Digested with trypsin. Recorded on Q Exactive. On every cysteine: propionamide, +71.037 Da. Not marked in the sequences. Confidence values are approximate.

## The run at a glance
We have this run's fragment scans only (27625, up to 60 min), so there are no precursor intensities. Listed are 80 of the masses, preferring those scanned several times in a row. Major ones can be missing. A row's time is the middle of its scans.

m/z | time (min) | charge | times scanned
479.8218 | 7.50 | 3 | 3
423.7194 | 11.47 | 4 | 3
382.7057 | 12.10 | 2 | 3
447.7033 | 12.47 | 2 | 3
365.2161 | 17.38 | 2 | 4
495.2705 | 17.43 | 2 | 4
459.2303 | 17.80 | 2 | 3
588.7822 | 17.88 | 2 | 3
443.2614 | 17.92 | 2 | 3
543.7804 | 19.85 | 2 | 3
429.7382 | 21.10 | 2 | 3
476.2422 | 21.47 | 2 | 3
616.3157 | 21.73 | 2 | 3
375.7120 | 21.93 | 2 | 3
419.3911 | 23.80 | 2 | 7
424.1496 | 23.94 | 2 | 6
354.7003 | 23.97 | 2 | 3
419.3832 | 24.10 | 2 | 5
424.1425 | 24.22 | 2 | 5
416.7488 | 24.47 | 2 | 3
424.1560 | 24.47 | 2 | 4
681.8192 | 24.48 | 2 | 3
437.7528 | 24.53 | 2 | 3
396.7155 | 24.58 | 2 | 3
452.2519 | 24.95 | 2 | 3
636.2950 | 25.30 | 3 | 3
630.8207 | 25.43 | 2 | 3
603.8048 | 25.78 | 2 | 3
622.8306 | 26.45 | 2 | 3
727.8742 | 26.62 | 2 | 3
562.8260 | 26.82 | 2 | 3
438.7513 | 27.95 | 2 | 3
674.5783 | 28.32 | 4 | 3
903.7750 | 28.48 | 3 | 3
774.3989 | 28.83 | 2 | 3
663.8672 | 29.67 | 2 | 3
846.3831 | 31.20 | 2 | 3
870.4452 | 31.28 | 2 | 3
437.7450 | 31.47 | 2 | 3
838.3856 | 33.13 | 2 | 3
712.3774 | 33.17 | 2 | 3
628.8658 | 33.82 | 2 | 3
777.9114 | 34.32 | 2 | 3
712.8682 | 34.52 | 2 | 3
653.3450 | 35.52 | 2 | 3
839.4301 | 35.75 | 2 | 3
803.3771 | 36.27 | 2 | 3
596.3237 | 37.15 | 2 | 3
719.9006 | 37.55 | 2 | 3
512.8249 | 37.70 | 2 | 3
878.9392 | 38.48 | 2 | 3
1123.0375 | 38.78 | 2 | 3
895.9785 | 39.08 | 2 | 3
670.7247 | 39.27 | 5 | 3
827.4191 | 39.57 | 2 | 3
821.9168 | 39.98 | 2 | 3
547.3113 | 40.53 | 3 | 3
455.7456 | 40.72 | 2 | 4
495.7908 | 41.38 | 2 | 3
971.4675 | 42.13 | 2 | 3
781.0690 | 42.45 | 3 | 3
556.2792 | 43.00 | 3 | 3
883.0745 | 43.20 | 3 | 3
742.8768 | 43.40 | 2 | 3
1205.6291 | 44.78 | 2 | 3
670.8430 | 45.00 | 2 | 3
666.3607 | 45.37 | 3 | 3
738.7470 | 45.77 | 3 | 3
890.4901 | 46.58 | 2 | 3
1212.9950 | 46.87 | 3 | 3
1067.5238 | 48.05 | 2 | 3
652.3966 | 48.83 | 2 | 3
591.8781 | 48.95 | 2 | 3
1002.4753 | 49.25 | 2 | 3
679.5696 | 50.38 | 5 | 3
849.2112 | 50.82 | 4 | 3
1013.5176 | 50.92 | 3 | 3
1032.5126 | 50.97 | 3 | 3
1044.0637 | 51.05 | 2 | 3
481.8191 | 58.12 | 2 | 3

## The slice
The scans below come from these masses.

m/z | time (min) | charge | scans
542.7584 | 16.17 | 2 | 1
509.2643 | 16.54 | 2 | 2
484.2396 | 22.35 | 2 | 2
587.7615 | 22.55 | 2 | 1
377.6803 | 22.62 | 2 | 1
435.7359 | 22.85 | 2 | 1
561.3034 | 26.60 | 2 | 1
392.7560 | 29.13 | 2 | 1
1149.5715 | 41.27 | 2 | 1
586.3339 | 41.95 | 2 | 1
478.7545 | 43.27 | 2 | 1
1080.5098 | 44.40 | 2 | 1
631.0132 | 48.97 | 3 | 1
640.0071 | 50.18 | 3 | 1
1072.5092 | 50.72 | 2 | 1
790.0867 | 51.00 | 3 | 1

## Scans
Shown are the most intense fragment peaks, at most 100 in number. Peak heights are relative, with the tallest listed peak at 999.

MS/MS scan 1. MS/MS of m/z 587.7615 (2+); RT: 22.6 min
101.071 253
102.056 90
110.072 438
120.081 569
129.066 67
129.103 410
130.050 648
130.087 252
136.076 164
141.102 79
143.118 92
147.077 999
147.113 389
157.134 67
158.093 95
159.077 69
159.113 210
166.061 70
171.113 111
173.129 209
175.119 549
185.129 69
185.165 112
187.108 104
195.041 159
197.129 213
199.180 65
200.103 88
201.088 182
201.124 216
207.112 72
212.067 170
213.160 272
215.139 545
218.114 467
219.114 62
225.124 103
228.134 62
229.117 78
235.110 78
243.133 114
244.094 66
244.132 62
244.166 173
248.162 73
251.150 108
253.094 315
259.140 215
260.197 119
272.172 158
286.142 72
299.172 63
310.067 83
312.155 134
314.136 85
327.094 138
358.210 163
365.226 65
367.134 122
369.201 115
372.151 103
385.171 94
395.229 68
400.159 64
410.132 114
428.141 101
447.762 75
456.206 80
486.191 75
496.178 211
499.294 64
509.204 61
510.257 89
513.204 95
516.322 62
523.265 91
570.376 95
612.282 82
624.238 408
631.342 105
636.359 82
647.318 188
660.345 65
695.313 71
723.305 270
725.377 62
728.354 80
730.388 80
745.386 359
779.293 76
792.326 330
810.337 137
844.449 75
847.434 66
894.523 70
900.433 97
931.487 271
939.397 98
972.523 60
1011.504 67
Ion assignments: 147.077 y_1 +Q | 218.114 y_2 +A | 253.094 b_2 +DH | 367.134 b_3 +N | 496.178 b_4 +E | 624.238 b_5 +Q | 723.305 b_6 +V | 810.337 b_7 +S | 129.066 y_1-18 | 130.050 y_1-17 | 200.103 y_2-18 | 201.088 y_2-17 | 792.326 b_7-18 | 939.397 b_8-18 | 695.313 a_6 | 372.151 NEQ internal | 101.071 imm. Q | 102.056 imm. E | 110.072 imm. H | 120.081 imm. F
Best candidate: DHNEQVSFAQ
Confidence: very high, 99%
Could also be: none found

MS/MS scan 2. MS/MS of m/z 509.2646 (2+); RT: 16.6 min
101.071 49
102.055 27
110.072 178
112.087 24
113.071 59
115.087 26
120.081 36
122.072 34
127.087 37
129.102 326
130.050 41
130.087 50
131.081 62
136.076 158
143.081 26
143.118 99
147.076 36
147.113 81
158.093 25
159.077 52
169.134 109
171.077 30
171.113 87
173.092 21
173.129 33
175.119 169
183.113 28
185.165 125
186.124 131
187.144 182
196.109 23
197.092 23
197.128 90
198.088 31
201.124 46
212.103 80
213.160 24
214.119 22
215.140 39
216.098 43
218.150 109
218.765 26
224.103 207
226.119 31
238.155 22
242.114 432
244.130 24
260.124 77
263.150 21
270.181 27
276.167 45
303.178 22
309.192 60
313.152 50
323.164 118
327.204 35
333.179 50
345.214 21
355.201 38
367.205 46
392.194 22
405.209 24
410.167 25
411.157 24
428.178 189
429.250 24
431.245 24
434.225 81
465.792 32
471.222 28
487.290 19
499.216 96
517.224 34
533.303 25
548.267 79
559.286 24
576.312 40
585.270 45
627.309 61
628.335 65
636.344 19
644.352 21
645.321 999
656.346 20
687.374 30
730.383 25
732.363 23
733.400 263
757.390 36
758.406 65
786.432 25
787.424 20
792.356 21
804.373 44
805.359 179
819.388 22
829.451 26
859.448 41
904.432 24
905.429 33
Ion assignments: 147.113 y_1 +K | 218.150 y_2 +A | 333.179 y_3 +D | 434.225 y_4 +T | 548.267 y_5 +N | 645.321 y_6 +P | 323.164 y_6(2+) | 758.406 y_7 +I | 859.448 y_8 +T | 159.077 b_2 +AS | 260.124 b_3 +T | 129.102 y_1-18 | 130.087 y_1-17 | 201.124 y_2-17 | 627.309 y_6-18 | 242.114 b_3-18 | 355.201 b_4-18 | 131.081 a_2 | 313.152 PNT internal | 428.178 PNTD internal | 499.216 PNTDA internal
Best candidate: ASTIPNTDAK
Confidence: very high, 99%
Could also be: none found

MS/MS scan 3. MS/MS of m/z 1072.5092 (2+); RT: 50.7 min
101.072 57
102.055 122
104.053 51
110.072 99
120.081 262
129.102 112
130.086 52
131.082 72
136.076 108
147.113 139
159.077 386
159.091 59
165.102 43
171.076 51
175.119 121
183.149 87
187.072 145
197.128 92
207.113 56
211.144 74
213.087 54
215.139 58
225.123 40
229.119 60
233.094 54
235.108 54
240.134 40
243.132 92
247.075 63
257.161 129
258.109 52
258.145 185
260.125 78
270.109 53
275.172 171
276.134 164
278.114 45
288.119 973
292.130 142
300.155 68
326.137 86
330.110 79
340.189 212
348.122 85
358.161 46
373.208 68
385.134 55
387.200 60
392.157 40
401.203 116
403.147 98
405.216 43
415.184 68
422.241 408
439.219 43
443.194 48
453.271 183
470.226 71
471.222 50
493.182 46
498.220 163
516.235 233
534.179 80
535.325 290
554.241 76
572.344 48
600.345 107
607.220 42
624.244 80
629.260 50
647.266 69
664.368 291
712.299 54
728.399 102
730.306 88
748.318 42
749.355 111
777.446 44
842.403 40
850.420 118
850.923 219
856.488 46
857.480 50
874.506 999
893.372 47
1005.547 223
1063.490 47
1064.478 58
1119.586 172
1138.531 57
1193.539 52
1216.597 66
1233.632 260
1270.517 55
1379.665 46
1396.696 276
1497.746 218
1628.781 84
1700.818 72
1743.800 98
Ion assignments: 147.113 y_1 +K | 275.172 y_2 +Q | 422.241 y_3 +F | 535.325 y_4 +L | 664.368 y_5 +E | 777.446 y_6 +I | 874.506 y_7 +P | 1005.547 y_8 +M | 1119.586 y_9 +N | 1233.632 y_10 +N | 1396.696 y_11 +Y | 1497.746 y_12 +T | 1628.781 y_13 +M | 1743.800 y_14 +D | 159.077 b_2 +TG | 288.119 b_3 +E | 401.203 b_4 +I | 516.235 b_5 +D | 647.266 b_6 +M | 748.318 b_7 +T | 1270.517 b_11 | 129.102 y_1-18 | 130.086 y_1-17 | 257.161 y_2-18 | 258.145 y_2-17 | 405.216 y_3-17 | 856.488 y_7-18 | 857.480 y_7-17 | 1216.597 y_10-17 | 1379.665 y_11-17 | 270.109 b_3-18 | 498.220 b_5-18 | 629.260 b_6-18 | 730.306 b_7-18 | 893.372 b_8-18 | 131.082 a_2 | 260.125 a_3 | 373.208 a_4 | 183.149 PI-28 internal | 187.072 GE internal | 211.144 PI internal | 215.139 EI-28 internal | 225.123 EI-18 internal | 229.119 ID internal | 233.094 MT internal | 243.132 EI internal | 247.075 DM internal | 276.134 FQ internal | 278.114 YN internal | 300.155 GEI internal | 330.110 DMT-18 internal | 340.189 PIE internal | 348.122 DMT internal | 358.161 EID internal | 392.157 YNN internal | 415.184 GEID internal | 453.271 PIEL internal | 600.345 PIELF internal | 728.399 PIELFQ internal | 101.072 imm. Q | 102.055 imm. E | 104.053 imm. M | 120.081 imm. F | 136.076 imm. Y
Best candidate: TGEIDMTYNNMPIELFQK
Confidence: very high, 99%
Could also be: none found

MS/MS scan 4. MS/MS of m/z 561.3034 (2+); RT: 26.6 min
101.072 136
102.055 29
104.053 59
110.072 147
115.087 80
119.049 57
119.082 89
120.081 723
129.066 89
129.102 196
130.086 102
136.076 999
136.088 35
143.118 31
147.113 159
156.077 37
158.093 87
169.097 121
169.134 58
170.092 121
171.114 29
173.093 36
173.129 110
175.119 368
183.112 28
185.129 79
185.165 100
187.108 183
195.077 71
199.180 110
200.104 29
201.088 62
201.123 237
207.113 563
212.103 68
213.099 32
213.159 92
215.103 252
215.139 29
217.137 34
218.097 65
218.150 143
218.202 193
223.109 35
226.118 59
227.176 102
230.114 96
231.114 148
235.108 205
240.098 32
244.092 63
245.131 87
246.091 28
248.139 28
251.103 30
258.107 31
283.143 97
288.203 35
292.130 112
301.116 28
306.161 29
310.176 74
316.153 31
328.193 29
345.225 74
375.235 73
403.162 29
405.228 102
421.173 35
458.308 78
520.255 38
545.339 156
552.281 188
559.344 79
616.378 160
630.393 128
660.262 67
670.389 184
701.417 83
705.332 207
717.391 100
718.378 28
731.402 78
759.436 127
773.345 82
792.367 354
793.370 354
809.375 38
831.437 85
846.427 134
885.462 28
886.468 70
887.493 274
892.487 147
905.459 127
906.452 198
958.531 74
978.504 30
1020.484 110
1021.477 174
Ion assignments: 175.119 y_1 +R | 288.203 y_2 +I | 345.225 y_3 +G | 458.308 y_4 +I | 630.393 y_6 +AT | 759.436 y_7 +E | 887.493 y_9 +GA | 958.531 y_10 +A | 235.108 b_2 +YA | 292.130 b_3 +G | 158.093 y_1-17 | 207.113 a_2 | 200.104 AGA internal | 240.098 GAE-18 internal | 258.107 GAE internal | 102.055 imm. E | 136.076 imm. Y
Best candidate: YAGAEATIGIR
Confidence: very high, 99%
Could also be: none found
Probably mixed in: VDLSGQDVMR, charge 2, m/z 560.27; its peaks: 215.103 b_2 | 306.161 y_2 | 405.228 y_3 | 520.255 y_4 | 705.332 y_6 | 792.367 y_7 | 1020.484 y_9

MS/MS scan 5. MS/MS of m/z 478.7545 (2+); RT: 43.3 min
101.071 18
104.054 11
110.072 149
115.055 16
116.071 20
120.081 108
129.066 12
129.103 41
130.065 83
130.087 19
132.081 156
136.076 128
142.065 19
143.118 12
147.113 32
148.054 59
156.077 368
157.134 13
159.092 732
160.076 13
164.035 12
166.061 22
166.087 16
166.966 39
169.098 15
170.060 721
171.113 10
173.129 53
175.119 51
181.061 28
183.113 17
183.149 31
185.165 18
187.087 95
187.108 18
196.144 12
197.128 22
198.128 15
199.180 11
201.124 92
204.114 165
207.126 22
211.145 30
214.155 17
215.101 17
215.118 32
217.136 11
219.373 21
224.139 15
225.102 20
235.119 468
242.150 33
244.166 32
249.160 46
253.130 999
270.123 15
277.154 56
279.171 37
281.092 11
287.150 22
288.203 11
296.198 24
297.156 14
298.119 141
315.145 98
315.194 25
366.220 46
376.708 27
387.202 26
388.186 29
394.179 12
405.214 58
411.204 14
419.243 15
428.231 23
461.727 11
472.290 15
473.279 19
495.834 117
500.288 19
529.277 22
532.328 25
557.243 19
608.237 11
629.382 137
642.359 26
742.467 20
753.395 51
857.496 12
Ion assignments: 156.077 y_1 +H | 253.130 y_2 +P | 529.277 y_4 +YI | 642.359 y_5 +L | 315.145 b_2 +WQ | 428.231 b_3 +L | 235.119 y_2-18 | 753.395 y_6-17 | 298.119 b_2-17 | 411.204 b_3-17 | 287.150 a_2 | 183.149 IP-28 internal | 211.145 IP internal | 214.155 QL-28 internal | 242.150 QL internal | 249.160 LY-28 internal | 277.154 LY internal | 405.214 QLY internal | 101.071 imm. Q | 110.072 imm. H | 136.076 imm. Y | 159.092 imm. W
Best candidate: WQLYIPH
Confidence: high, 95%
Could also be: none found

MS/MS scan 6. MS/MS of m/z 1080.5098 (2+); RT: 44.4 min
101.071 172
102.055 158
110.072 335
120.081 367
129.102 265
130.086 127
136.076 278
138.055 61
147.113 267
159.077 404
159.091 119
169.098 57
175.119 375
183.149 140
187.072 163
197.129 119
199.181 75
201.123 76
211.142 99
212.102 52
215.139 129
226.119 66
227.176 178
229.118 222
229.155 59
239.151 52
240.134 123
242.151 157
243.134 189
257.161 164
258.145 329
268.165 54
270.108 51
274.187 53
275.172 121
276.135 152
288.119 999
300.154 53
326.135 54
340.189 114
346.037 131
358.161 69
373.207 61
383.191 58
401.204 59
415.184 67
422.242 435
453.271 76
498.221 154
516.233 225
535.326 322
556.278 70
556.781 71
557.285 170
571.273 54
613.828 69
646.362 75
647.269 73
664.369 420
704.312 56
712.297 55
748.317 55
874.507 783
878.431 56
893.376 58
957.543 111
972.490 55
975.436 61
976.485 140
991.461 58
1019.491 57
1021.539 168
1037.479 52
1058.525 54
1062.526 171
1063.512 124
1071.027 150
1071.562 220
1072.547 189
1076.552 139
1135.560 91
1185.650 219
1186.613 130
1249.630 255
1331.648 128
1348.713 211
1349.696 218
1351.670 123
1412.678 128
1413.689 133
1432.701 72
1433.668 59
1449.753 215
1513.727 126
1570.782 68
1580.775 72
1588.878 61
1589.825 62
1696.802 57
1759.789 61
Relative to scan 3, the neutral mass is about 16.00 Da heavier. Recurring here: scan 3's b_6, b_7, y_1, y_2, y_3, y_4, y_5 and y_7. Moved by the same mass: that scan's y_8 to 1021.539, y_10 to 1249.630, y_11 to 1412.678, y_12 to 1513.727, y_14 to 1759.789.
Ion assignments: 147.113 y_1 +K | 275.172 y_2 +Q | 422.242 y_3 +F | 535.326 y_4 +L | 664.369 y_5 +E | 874.507 y_7 +PI | 1021.539 y_8 +M(+15.99) | 1135.560 y_9 +N | 1249.630 y_10 +N | 1412.678 y_11 +Y | 1513.727 y_12 +T | 1759.789 y_14 +DM | 159.077 b_2 +TG | 288.119 b_3 +E | 401.204 b_4 +I | 516.233 b_5 +D | 647.269 b_6 +M | 748.317 b_7 +T | 129.102 y_1-18 | 130.086 y_1-17 | 257.161 y_2-18 | 258.145 y_2-17 | 646.362 y_5-18 | 957.543 y_8-64 | 1580.775 y_13-64 | 270.108 b_3-18 | 383.191 b_4-18 | 498.221 b_5-18 | 893.376 b_8-18 | 373.207 a_4 | 183.149 PI-28 internal | 187.072 GE internal | 201.123 ID-28 internal | 211.142 PI internal | 215.139 EI-28 internal | 229.118 ID internal | 243.134 EI internal | 276.135 FQ internal | 300.154 GEI internal | 340.189 PIE internal | 358.161 EID internal | 415.184 GEID internal | 453.271 PIEL internal | 101.071 imm. Q | 102.055 imm. E | 120.081 imm. F | 136.076 imm. Y | 1413.689 y_11 13C
Best candidate: TGEIDMTYNNM(+15.99)PIELFQK
Confidence: very high, 99%
Could also be: none found

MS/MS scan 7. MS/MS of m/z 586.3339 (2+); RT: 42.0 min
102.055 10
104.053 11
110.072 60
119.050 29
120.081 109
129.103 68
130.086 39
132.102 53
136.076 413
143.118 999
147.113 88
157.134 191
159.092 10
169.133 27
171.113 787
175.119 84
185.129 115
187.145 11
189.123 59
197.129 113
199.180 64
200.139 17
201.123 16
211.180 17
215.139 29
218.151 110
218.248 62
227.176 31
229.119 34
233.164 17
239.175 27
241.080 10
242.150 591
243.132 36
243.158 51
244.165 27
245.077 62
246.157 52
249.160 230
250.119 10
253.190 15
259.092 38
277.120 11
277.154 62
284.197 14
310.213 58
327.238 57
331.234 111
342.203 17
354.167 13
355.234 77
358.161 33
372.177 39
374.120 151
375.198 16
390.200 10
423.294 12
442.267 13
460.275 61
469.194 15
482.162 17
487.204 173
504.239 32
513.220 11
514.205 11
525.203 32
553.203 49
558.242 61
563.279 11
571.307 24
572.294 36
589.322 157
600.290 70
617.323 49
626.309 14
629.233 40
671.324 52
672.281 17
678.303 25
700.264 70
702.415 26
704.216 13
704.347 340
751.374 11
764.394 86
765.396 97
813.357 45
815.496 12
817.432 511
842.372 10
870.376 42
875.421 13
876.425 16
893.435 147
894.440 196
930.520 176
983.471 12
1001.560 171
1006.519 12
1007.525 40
Ion assignments: 147.113 y_1 +K | 218.151 y_2 +A | 331.234 y_3 +L | 460.275 y_4 +E | 589.322 y_5 +E | 704.347 y_6 +D | 817.432 y_7 +L | 930.520 y_8 +L | 1001.560 y_9 +A | 171.113 b_2 +GL | 242.150 b_3 +A | 355.234 b_4 +L | 129.103 y_1-18 | 130.086 y_1-17 | 200.139 y_2-18 | 201.123 y_2-17 | 442.267 y_4-18 | 571.307 y_5-18 | 572.294 y_5-17 | 143.118 a_2 | 327.238 a_4 | 157.134 LA-28 internal | 185.129 LA internal | 199.180 LL-28 internal | 215.139 EL-28 internal | 227.176 LL internal | 229.119 LD internal | 241.080 EE-18 internal | 243.132 EL internal | 245.077 DE internal | 259.092 EE internal | 342.203 LLD internal | 354.167 EEL-18 internal | 358.161 LDE internal | 372.177 EEL internal | 374.120 DEE internal | 487.204 LDEE internal | 102.055 imm. E
Best candidate: GLALLDEELAK
Confidence: very high, 99%
Could also be: none found
Probably mixed in: YLEFLEEAR, charge 2, m/z 585.29; its peaks: 175.119 y_1 | 246.157 y_2 | 277.154 b_2 | 375.198 y_3 | 504.239 y_4 | 617.323 y_5 | 764.394 y_6 | 893.435 y_7 | 1006.519 y_8

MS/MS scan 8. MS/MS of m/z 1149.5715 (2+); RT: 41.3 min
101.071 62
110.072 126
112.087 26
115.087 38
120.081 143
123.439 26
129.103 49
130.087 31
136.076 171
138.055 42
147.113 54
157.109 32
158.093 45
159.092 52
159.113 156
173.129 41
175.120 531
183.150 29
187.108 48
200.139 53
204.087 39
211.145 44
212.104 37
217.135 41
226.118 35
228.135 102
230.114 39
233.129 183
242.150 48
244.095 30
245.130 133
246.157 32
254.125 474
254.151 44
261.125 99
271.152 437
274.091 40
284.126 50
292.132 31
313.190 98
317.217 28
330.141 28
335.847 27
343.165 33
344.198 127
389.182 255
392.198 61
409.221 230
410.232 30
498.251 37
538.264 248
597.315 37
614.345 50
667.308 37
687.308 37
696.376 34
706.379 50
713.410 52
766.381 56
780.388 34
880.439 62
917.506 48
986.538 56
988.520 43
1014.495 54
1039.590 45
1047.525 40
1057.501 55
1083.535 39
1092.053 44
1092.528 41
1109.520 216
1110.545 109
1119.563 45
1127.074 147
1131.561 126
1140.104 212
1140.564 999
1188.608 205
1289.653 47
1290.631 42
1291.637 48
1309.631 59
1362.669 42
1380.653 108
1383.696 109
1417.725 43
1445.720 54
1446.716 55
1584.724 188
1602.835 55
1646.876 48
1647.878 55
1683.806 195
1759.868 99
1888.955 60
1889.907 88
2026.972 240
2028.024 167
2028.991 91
Ion assignments: 175.120 y_1 +R | 246.157 y_2 +A | 409.221 y_3 +Y | 538.264 y_4 +E | 667.308 y_5 +E | 766.381 y_6 +V | 1109.520 y_9 +TQN | 1380.653 y_12 +AAE | 1584.724 y_14 +GF | 1683.806 y_15 +V | 2026.972 y_18 +PFV | 1092.053 y_19(2+) +R | 271.152 b_2 +NR | 614.345 b_5 +PFV | 713.410 b_6 +V | 917.506 b_8 +GF | 988.520 b_9 +A | 1188.608 b_11 +AE | 1289.653 b_12 +T | 1417.725 b_13 +Q | 1759.868 b_16 +NVE | 880.439 b_16(2+) | 1888.955 b_17 +E | 157.109 y_1-18 | 158.093 y_1-17 | 392.198 y_3-17 | 1083.535 y_19-17(2+) | 254.125 b_2-17 | 498.251 b_4-17 | 597.315 b_5-17 | 696.376 b_6-17 | 1140.564 prec-17(2+) | 212.104 TQ-18 internal | 217.135 PF-28 internal | 230.114 TQ internal | 245.130 PF internal | 344.198 PFV internal | 101.071 imm. Q | 112.087 imm. R-17 | 120.081 imm. F | 136.076 imm. Y
Best candidate: NRPFVVGFAAETQNVEEYAR via the M+1 peak
Confidence: very high, 99%
Could also be: none found

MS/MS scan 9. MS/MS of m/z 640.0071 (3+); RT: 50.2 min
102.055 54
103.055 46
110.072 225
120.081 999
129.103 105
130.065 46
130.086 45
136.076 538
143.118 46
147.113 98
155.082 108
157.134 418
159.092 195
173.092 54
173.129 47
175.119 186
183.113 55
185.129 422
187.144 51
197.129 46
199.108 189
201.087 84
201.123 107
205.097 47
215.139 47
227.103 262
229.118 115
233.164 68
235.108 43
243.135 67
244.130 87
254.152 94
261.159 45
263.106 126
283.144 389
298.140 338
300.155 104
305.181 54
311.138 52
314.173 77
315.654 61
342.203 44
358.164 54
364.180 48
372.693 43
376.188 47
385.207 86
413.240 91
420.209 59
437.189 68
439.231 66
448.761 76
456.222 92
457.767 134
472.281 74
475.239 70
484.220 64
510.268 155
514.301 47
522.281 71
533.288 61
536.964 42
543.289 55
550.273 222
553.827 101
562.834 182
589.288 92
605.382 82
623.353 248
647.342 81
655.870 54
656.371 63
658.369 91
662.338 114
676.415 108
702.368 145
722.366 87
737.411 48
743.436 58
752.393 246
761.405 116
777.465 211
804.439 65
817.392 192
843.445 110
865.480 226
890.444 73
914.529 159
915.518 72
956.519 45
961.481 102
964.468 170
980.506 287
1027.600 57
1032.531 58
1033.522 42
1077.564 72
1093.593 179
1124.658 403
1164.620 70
Ion assignments: 175.119 y_1 +R | 605.382 y_5 | 676.415 y_6 +A | 777.465 y_7 +T | 914.529 y_8 +H | 457.767 y_8(2+) | 1027.600 y_9 +L | 514.301 y_9(2+) | 1124.658 y_10 +P | 562.834 y_10(2+) | 655.870 y_11(2+) +W | 804.439 y_14(2+) +PEA | 311.138 b_2 +FY | 448.761 y_8-18(2+) | 553.827 y_10-18(2+) | 283.144 a_2 | 298.140 PEA internal | 484.220 PEAW internal | 102.055 imm. E | 110.072 imm. H | 120.081 imm. F | 136.076 imm. Y | 159.092 imm. W | 656.371 y_11(2+) 13C
Best candidate: FYPEAWPLHTAFVIAR
Confidence: very high, 99%
Could also be: none found

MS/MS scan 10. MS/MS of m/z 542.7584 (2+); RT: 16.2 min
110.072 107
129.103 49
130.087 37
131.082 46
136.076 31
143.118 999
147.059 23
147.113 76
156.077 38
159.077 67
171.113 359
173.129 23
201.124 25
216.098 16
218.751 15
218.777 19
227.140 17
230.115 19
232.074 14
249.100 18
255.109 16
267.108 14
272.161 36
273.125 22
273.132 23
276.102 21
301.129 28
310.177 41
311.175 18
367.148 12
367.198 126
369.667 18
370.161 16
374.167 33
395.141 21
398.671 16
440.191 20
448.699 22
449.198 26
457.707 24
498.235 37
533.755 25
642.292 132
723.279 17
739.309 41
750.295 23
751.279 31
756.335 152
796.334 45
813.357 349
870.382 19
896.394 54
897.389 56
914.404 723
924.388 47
Ion assignments: 147.113 y_1 +K | 310.177 y_2 +Y | 367.198 y_3 +G | 642.292 y_5 +TC | 756.335 y_6 +N | 813.357 y_7 +G | 914.404 y_8 +T | 457.707 y_8(2+) | 171.113 b_2 +AV | 272.161 b_3 +T | 129.103 y_1-18 | 130.087 y_1-17 | 739.309 y_6-17 | 369.667 y_6-18(2+) | 370.161 y_6-17(2+) | 796.334 y_7-17 | 398.671 y_7-17(2+) | 896.394 y_8-18 | 448.699 y_8-18(2+) | 449.198 y_8-17(2+) | 498.235 y_9-18(2+) | 311.175 b_4-18 | 143.118 a_2 | 533.755 prec-18(2+) | 131.082 TG-28 internal | 159.077 TG internal | 173.129 VT-28 internal | 201.124 VT internal | 216.098 NT internal | 232.074 CG internal | 276.102 TC internal | 374.167 TGNT internal | 395.141 CGY internal | 136.076 imm. Y
Best candidate: AVTGNTCGYK
Confidence: very high, 99%
Could also be: none found

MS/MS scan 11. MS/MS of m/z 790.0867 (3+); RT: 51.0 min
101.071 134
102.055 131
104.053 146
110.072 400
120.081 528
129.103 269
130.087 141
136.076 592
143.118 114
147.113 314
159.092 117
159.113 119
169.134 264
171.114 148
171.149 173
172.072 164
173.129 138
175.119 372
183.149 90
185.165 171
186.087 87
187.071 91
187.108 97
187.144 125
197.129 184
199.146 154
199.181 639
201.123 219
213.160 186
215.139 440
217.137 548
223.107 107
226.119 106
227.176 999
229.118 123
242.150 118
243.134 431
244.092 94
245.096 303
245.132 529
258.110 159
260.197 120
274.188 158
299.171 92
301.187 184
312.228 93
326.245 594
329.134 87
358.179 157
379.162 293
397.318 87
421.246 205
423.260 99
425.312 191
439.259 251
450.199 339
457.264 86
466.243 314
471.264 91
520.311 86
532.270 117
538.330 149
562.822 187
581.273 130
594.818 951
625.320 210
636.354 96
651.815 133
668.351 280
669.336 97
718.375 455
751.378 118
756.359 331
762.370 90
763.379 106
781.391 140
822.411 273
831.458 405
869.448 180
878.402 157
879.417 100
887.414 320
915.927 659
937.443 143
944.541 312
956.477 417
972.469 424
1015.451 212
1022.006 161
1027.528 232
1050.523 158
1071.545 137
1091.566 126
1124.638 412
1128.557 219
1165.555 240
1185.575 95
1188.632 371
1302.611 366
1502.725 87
Ion assignments: 175.119 y_1 +R | 466.243 y_4 +YAG | 581.273 y_5 +D | 751.378 y_7 +AV | 822.411 y_8 +A | 937.443 y_9 +D | 1050.523 y_10 +L | 1165.555 y_11 +D | 1302.611 y_12 +H | 651.815 y_12(2+) | 1502.725 y_14 +SI | 887.414 y_16(2+) +PC | 915.927 y_17(2+) +G | 972.469 y_18(2+) +I | 1022.006 y_19(2+) +V | 1071.545 y_20(2+) +V | 227.176 b_2 +LL | 326.245 b_3 +V | 425.312 b_4 +V | 878.402 y_16-18(2+) | 199.181 a_2 | 397.318 a_4 | 242.150 AAV internal | 258.110 DAA internal | 312.228 LVV internal | 110.072 imm. H | 136.076 imm. Y
Best candidate: LLVVIGPCSIHDLDAAVDYAGR
Confidence: very high, 99%
Could also be: none found
Probably mixed in: ELLTVAADAGDEGTASLMSDYIK, charge 3, m/z 790.72; its peaks: 147.113 y_1 | 243.134 b_2 | 260.197 y_2 | 423.260 y_3 | 457.264 b_4 | 625.320 y_5 | 756.359 y_6 | 869.448 y_7 | 956.477 y_8 | 1128.557 y_10

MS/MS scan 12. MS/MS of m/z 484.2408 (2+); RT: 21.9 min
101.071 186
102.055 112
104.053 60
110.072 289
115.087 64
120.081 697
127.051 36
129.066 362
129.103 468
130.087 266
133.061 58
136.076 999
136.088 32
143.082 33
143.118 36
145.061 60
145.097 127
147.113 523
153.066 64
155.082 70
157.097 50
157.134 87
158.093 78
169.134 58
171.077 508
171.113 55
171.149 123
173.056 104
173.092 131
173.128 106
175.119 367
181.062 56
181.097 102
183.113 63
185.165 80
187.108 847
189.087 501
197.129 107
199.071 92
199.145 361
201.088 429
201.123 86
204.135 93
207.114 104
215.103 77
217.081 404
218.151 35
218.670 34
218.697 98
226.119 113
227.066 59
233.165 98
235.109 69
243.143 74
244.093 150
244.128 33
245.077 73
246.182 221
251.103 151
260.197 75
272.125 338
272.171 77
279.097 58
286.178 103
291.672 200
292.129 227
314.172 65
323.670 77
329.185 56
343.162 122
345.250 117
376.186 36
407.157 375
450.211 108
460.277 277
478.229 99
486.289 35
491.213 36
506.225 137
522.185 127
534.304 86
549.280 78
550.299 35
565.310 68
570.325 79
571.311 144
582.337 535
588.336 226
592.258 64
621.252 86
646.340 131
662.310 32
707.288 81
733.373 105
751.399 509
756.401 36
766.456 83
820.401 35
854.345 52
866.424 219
Ion assignments: 147.113 y_1 +K | 246.182 y_2 +V | 345.250 y_3 +V | 460.277 y_4 +D | 588.336 y_5 +Q | 751.399 y_6 +Y | 866.424 y_7 +D | 217.081 b_2 +TD | 129.103 y_1-18 | 130.087 y_1-17 | 570.325 y_5-18 | 571.311 y_5-17 | 199.071 b_2-18 | 189.087 a_2 | 314.172 DVV internal | 343.162 QDV internal | 407.157 DYQ internal | 506.225 YQDV internal | 522.185 DYQD internal | 101.071 imm. Q | 136.076 imm. Y
Best candidate: TDYQDVVK
Confidence: very high, 99%
Could also be: none found

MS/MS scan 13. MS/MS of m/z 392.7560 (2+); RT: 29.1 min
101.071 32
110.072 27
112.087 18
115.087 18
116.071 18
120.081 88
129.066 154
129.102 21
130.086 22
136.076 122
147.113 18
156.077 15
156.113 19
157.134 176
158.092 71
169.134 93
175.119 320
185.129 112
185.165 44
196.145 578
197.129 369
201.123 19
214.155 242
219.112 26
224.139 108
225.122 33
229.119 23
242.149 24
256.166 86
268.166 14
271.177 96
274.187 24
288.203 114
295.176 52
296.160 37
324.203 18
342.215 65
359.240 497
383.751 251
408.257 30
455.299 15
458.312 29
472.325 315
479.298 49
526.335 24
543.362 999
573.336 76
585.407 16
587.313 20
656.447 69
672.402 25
Ion assignments: 175.119 y_1 +R | 288.203 y_2 +L | 359.240 y_3 +A | 472.325 y_4 +L | 543.362 y_5 +A | 656.447 y_6 +I | 242.149 b_2 +QI | 158.092 y_1-17 | 271.177 y_2-17 | 342.215 y_3-17 | 455.299 y_4-17 | 526.335 y_5-17 | 224.139 b_2-18 | 225.122 b_2-17 | 295.176 b_3-18 | 296.160 b_3-17 | 408.257 b_4-18 | 479.298 b_5-18 | 101.071 a_1 | 214.155 a_2 | 383.751 prec-18(2+) | 157.134 IA-28 internal | 185.129 IA internal | 256.166 ALA internal | 112.087 imm. R-17
Best candidate: QIALALR
Confidence: high, 90%
Could also be: QLALAIR (very low, 5%)
I/L variants: identical fragment masses.

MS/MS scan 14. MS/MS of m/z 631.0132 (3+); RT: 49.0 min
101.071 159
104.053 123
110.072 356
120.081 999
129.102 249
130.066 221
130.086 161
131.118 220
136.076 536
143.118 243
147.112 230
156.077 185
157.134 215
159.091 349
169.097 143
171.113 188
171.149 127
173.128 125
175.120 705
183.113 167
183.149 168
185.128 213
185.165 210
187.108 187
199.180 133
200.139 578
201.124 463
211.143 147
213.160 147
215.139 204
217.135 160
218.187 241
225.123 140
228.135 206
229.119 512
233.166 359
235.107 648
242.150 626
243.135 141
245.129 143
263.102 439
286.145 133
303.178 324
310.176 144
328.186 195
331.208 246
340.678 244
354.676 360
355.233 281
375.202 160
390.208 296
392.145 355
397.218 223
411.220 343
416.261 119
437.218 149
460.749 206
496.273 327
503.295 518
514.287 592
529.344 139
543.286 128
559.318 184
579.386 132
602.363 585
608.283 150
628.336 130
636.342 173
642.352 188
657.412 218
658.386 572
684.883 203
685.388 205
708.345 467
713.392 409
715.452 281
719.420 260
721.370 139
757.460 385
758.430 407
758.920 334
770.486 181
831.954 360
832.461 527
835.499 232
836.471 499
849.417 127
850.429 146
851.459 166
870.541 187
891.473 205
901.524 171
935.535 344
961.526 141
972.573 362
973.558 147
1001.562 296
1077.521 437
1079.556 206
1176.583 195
Ion assignments: 175.120 y_1 +R | 303.178 y_2 +Q | 390.208 y_3 +S | 503.295 y_4 +L | 602.363 y_5 +V | 715.452 y_6 +L | 437.218 b_4 | 849.417 b_8 | 1077.521 b_10 +ID | 1176.583 b_11 +V | 286.145 y_2-17 | 636.342 b_12-18(2+) | 101.071 imm. Q | 110.072 imm. H
Best candidate: GELHPLSDIDVLVLSQR
Confidence: very high, 99%
Could also be: none found

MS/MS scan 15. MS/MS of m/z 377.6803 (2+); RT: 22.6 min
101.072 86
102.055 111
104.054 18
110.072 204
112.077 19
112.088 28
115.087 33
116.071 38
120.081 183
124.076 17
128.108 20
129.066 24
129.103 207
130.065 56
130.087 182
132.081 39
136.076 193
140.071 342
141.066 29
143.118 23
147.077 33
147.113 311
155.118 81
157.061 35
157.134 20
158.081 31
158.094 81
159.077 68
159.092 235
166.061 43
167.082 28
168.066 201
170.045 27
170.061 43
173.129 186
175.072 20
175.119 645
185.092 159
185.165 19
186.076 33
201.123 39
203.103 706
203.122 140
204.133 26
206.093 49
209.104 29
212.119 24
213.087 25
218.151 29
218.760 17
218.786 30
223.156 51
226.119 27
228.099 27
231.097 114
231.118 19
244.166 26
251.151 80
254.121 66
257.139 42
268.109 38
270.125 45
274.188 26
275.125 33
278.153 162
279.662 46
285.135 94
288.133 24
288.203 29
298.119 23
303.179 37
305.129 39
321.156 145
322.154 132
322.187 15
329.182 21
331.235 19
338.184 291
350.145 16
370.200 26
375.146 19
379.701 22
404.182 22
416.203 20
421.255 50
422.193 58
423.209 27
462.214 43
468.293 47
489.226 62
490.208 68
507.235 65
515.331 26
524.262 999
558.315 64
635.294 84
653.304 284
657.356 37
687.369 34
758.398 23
Ion assignments: -
Best candidate: no reliable match

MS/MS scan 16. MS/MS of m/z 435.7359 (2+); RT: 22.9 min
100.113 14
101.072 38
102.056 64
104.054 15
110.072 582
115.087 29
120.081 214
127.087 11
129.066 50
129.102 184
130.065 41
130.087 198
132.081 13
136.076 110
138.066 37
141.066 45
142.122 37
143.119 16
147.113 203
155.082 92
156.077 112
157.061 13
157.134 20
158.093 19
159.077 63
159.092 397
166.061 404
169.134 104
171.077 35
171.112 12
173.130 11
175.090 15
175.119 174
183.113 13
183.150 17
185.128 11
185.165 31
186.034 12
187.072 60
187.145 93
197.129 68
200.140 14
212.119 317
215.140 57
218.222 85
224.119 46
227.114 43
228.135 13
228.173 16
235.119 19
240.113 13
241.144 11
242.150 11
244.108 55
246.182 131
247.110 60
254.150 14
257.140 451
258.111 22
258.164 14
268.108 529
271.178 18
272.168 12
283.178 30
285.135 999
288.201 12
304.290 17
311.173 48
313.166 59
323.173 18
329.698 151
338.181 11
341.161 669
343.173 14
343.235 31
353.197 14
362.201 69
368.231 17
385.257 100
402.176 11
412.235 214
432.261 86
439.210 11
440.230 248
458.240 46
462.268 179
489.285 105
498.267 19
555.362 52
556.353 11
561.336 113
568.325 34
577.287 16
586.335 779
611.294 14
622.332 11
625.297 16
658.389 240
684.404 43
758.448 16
Ion assignments: 147.113 y_1 +K | 246.182 y_2 +V | 432.261 y_3 +W | 489.285 y_4 +G | 586.335 y_5 +P | 362.201 y_6(2+) +H | 285.135 b_2 +FH | 439.210 b_4 +PG | 129.102 y_1-18 | 130.087 y_1-17 | 228.173 y_2-18 | 257.140 a_2 | 127.087 PG-28 internal | 155.082 PG internal | 235.119 HP internal | 244.108 GW internal | 341.161 PGW internal | 440.230 PGWV internal | 110.072 imm. H | 120.081 imm. F | 159.092 imm. W
Best candidate: FHPGWVK
Confidence: very high, 99%
Could also be: none found

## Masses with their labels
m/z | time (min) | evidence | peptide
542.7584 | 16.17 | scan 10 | AVTGNTCGYK
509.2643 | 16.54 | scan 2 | ASTIPNTDAK
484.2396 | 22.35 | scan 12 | TDYQDVVK
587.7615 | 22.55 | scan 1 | DHNEQVSFAQ
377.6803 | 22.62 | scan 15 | unknown
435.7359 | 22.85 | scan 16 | FHPGWVK
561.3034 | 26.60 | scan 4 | YAGAEATIGIR
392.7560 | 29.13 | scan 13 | QIALALR
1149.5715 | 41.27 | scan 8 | NRPFVVGFAAETQNVEEYAR via the M+1 peak
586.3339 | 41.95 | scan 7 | GLALLDEELAK
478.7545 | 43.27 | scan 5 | WQLYIPH
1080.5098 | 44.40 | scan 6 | TGEIDMTYNNM(+15.99)PIELFQK
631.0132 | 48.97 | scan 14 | GELHPLSDIDVLVLSQR
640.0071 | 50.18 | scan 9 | FYPEAWPLHTAFVIAR
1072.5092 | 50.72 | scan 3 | TGEIDMTYNNMPIELFQK
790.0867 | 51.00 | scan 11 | LLVVIGPCSIHDLDAAVDYAGR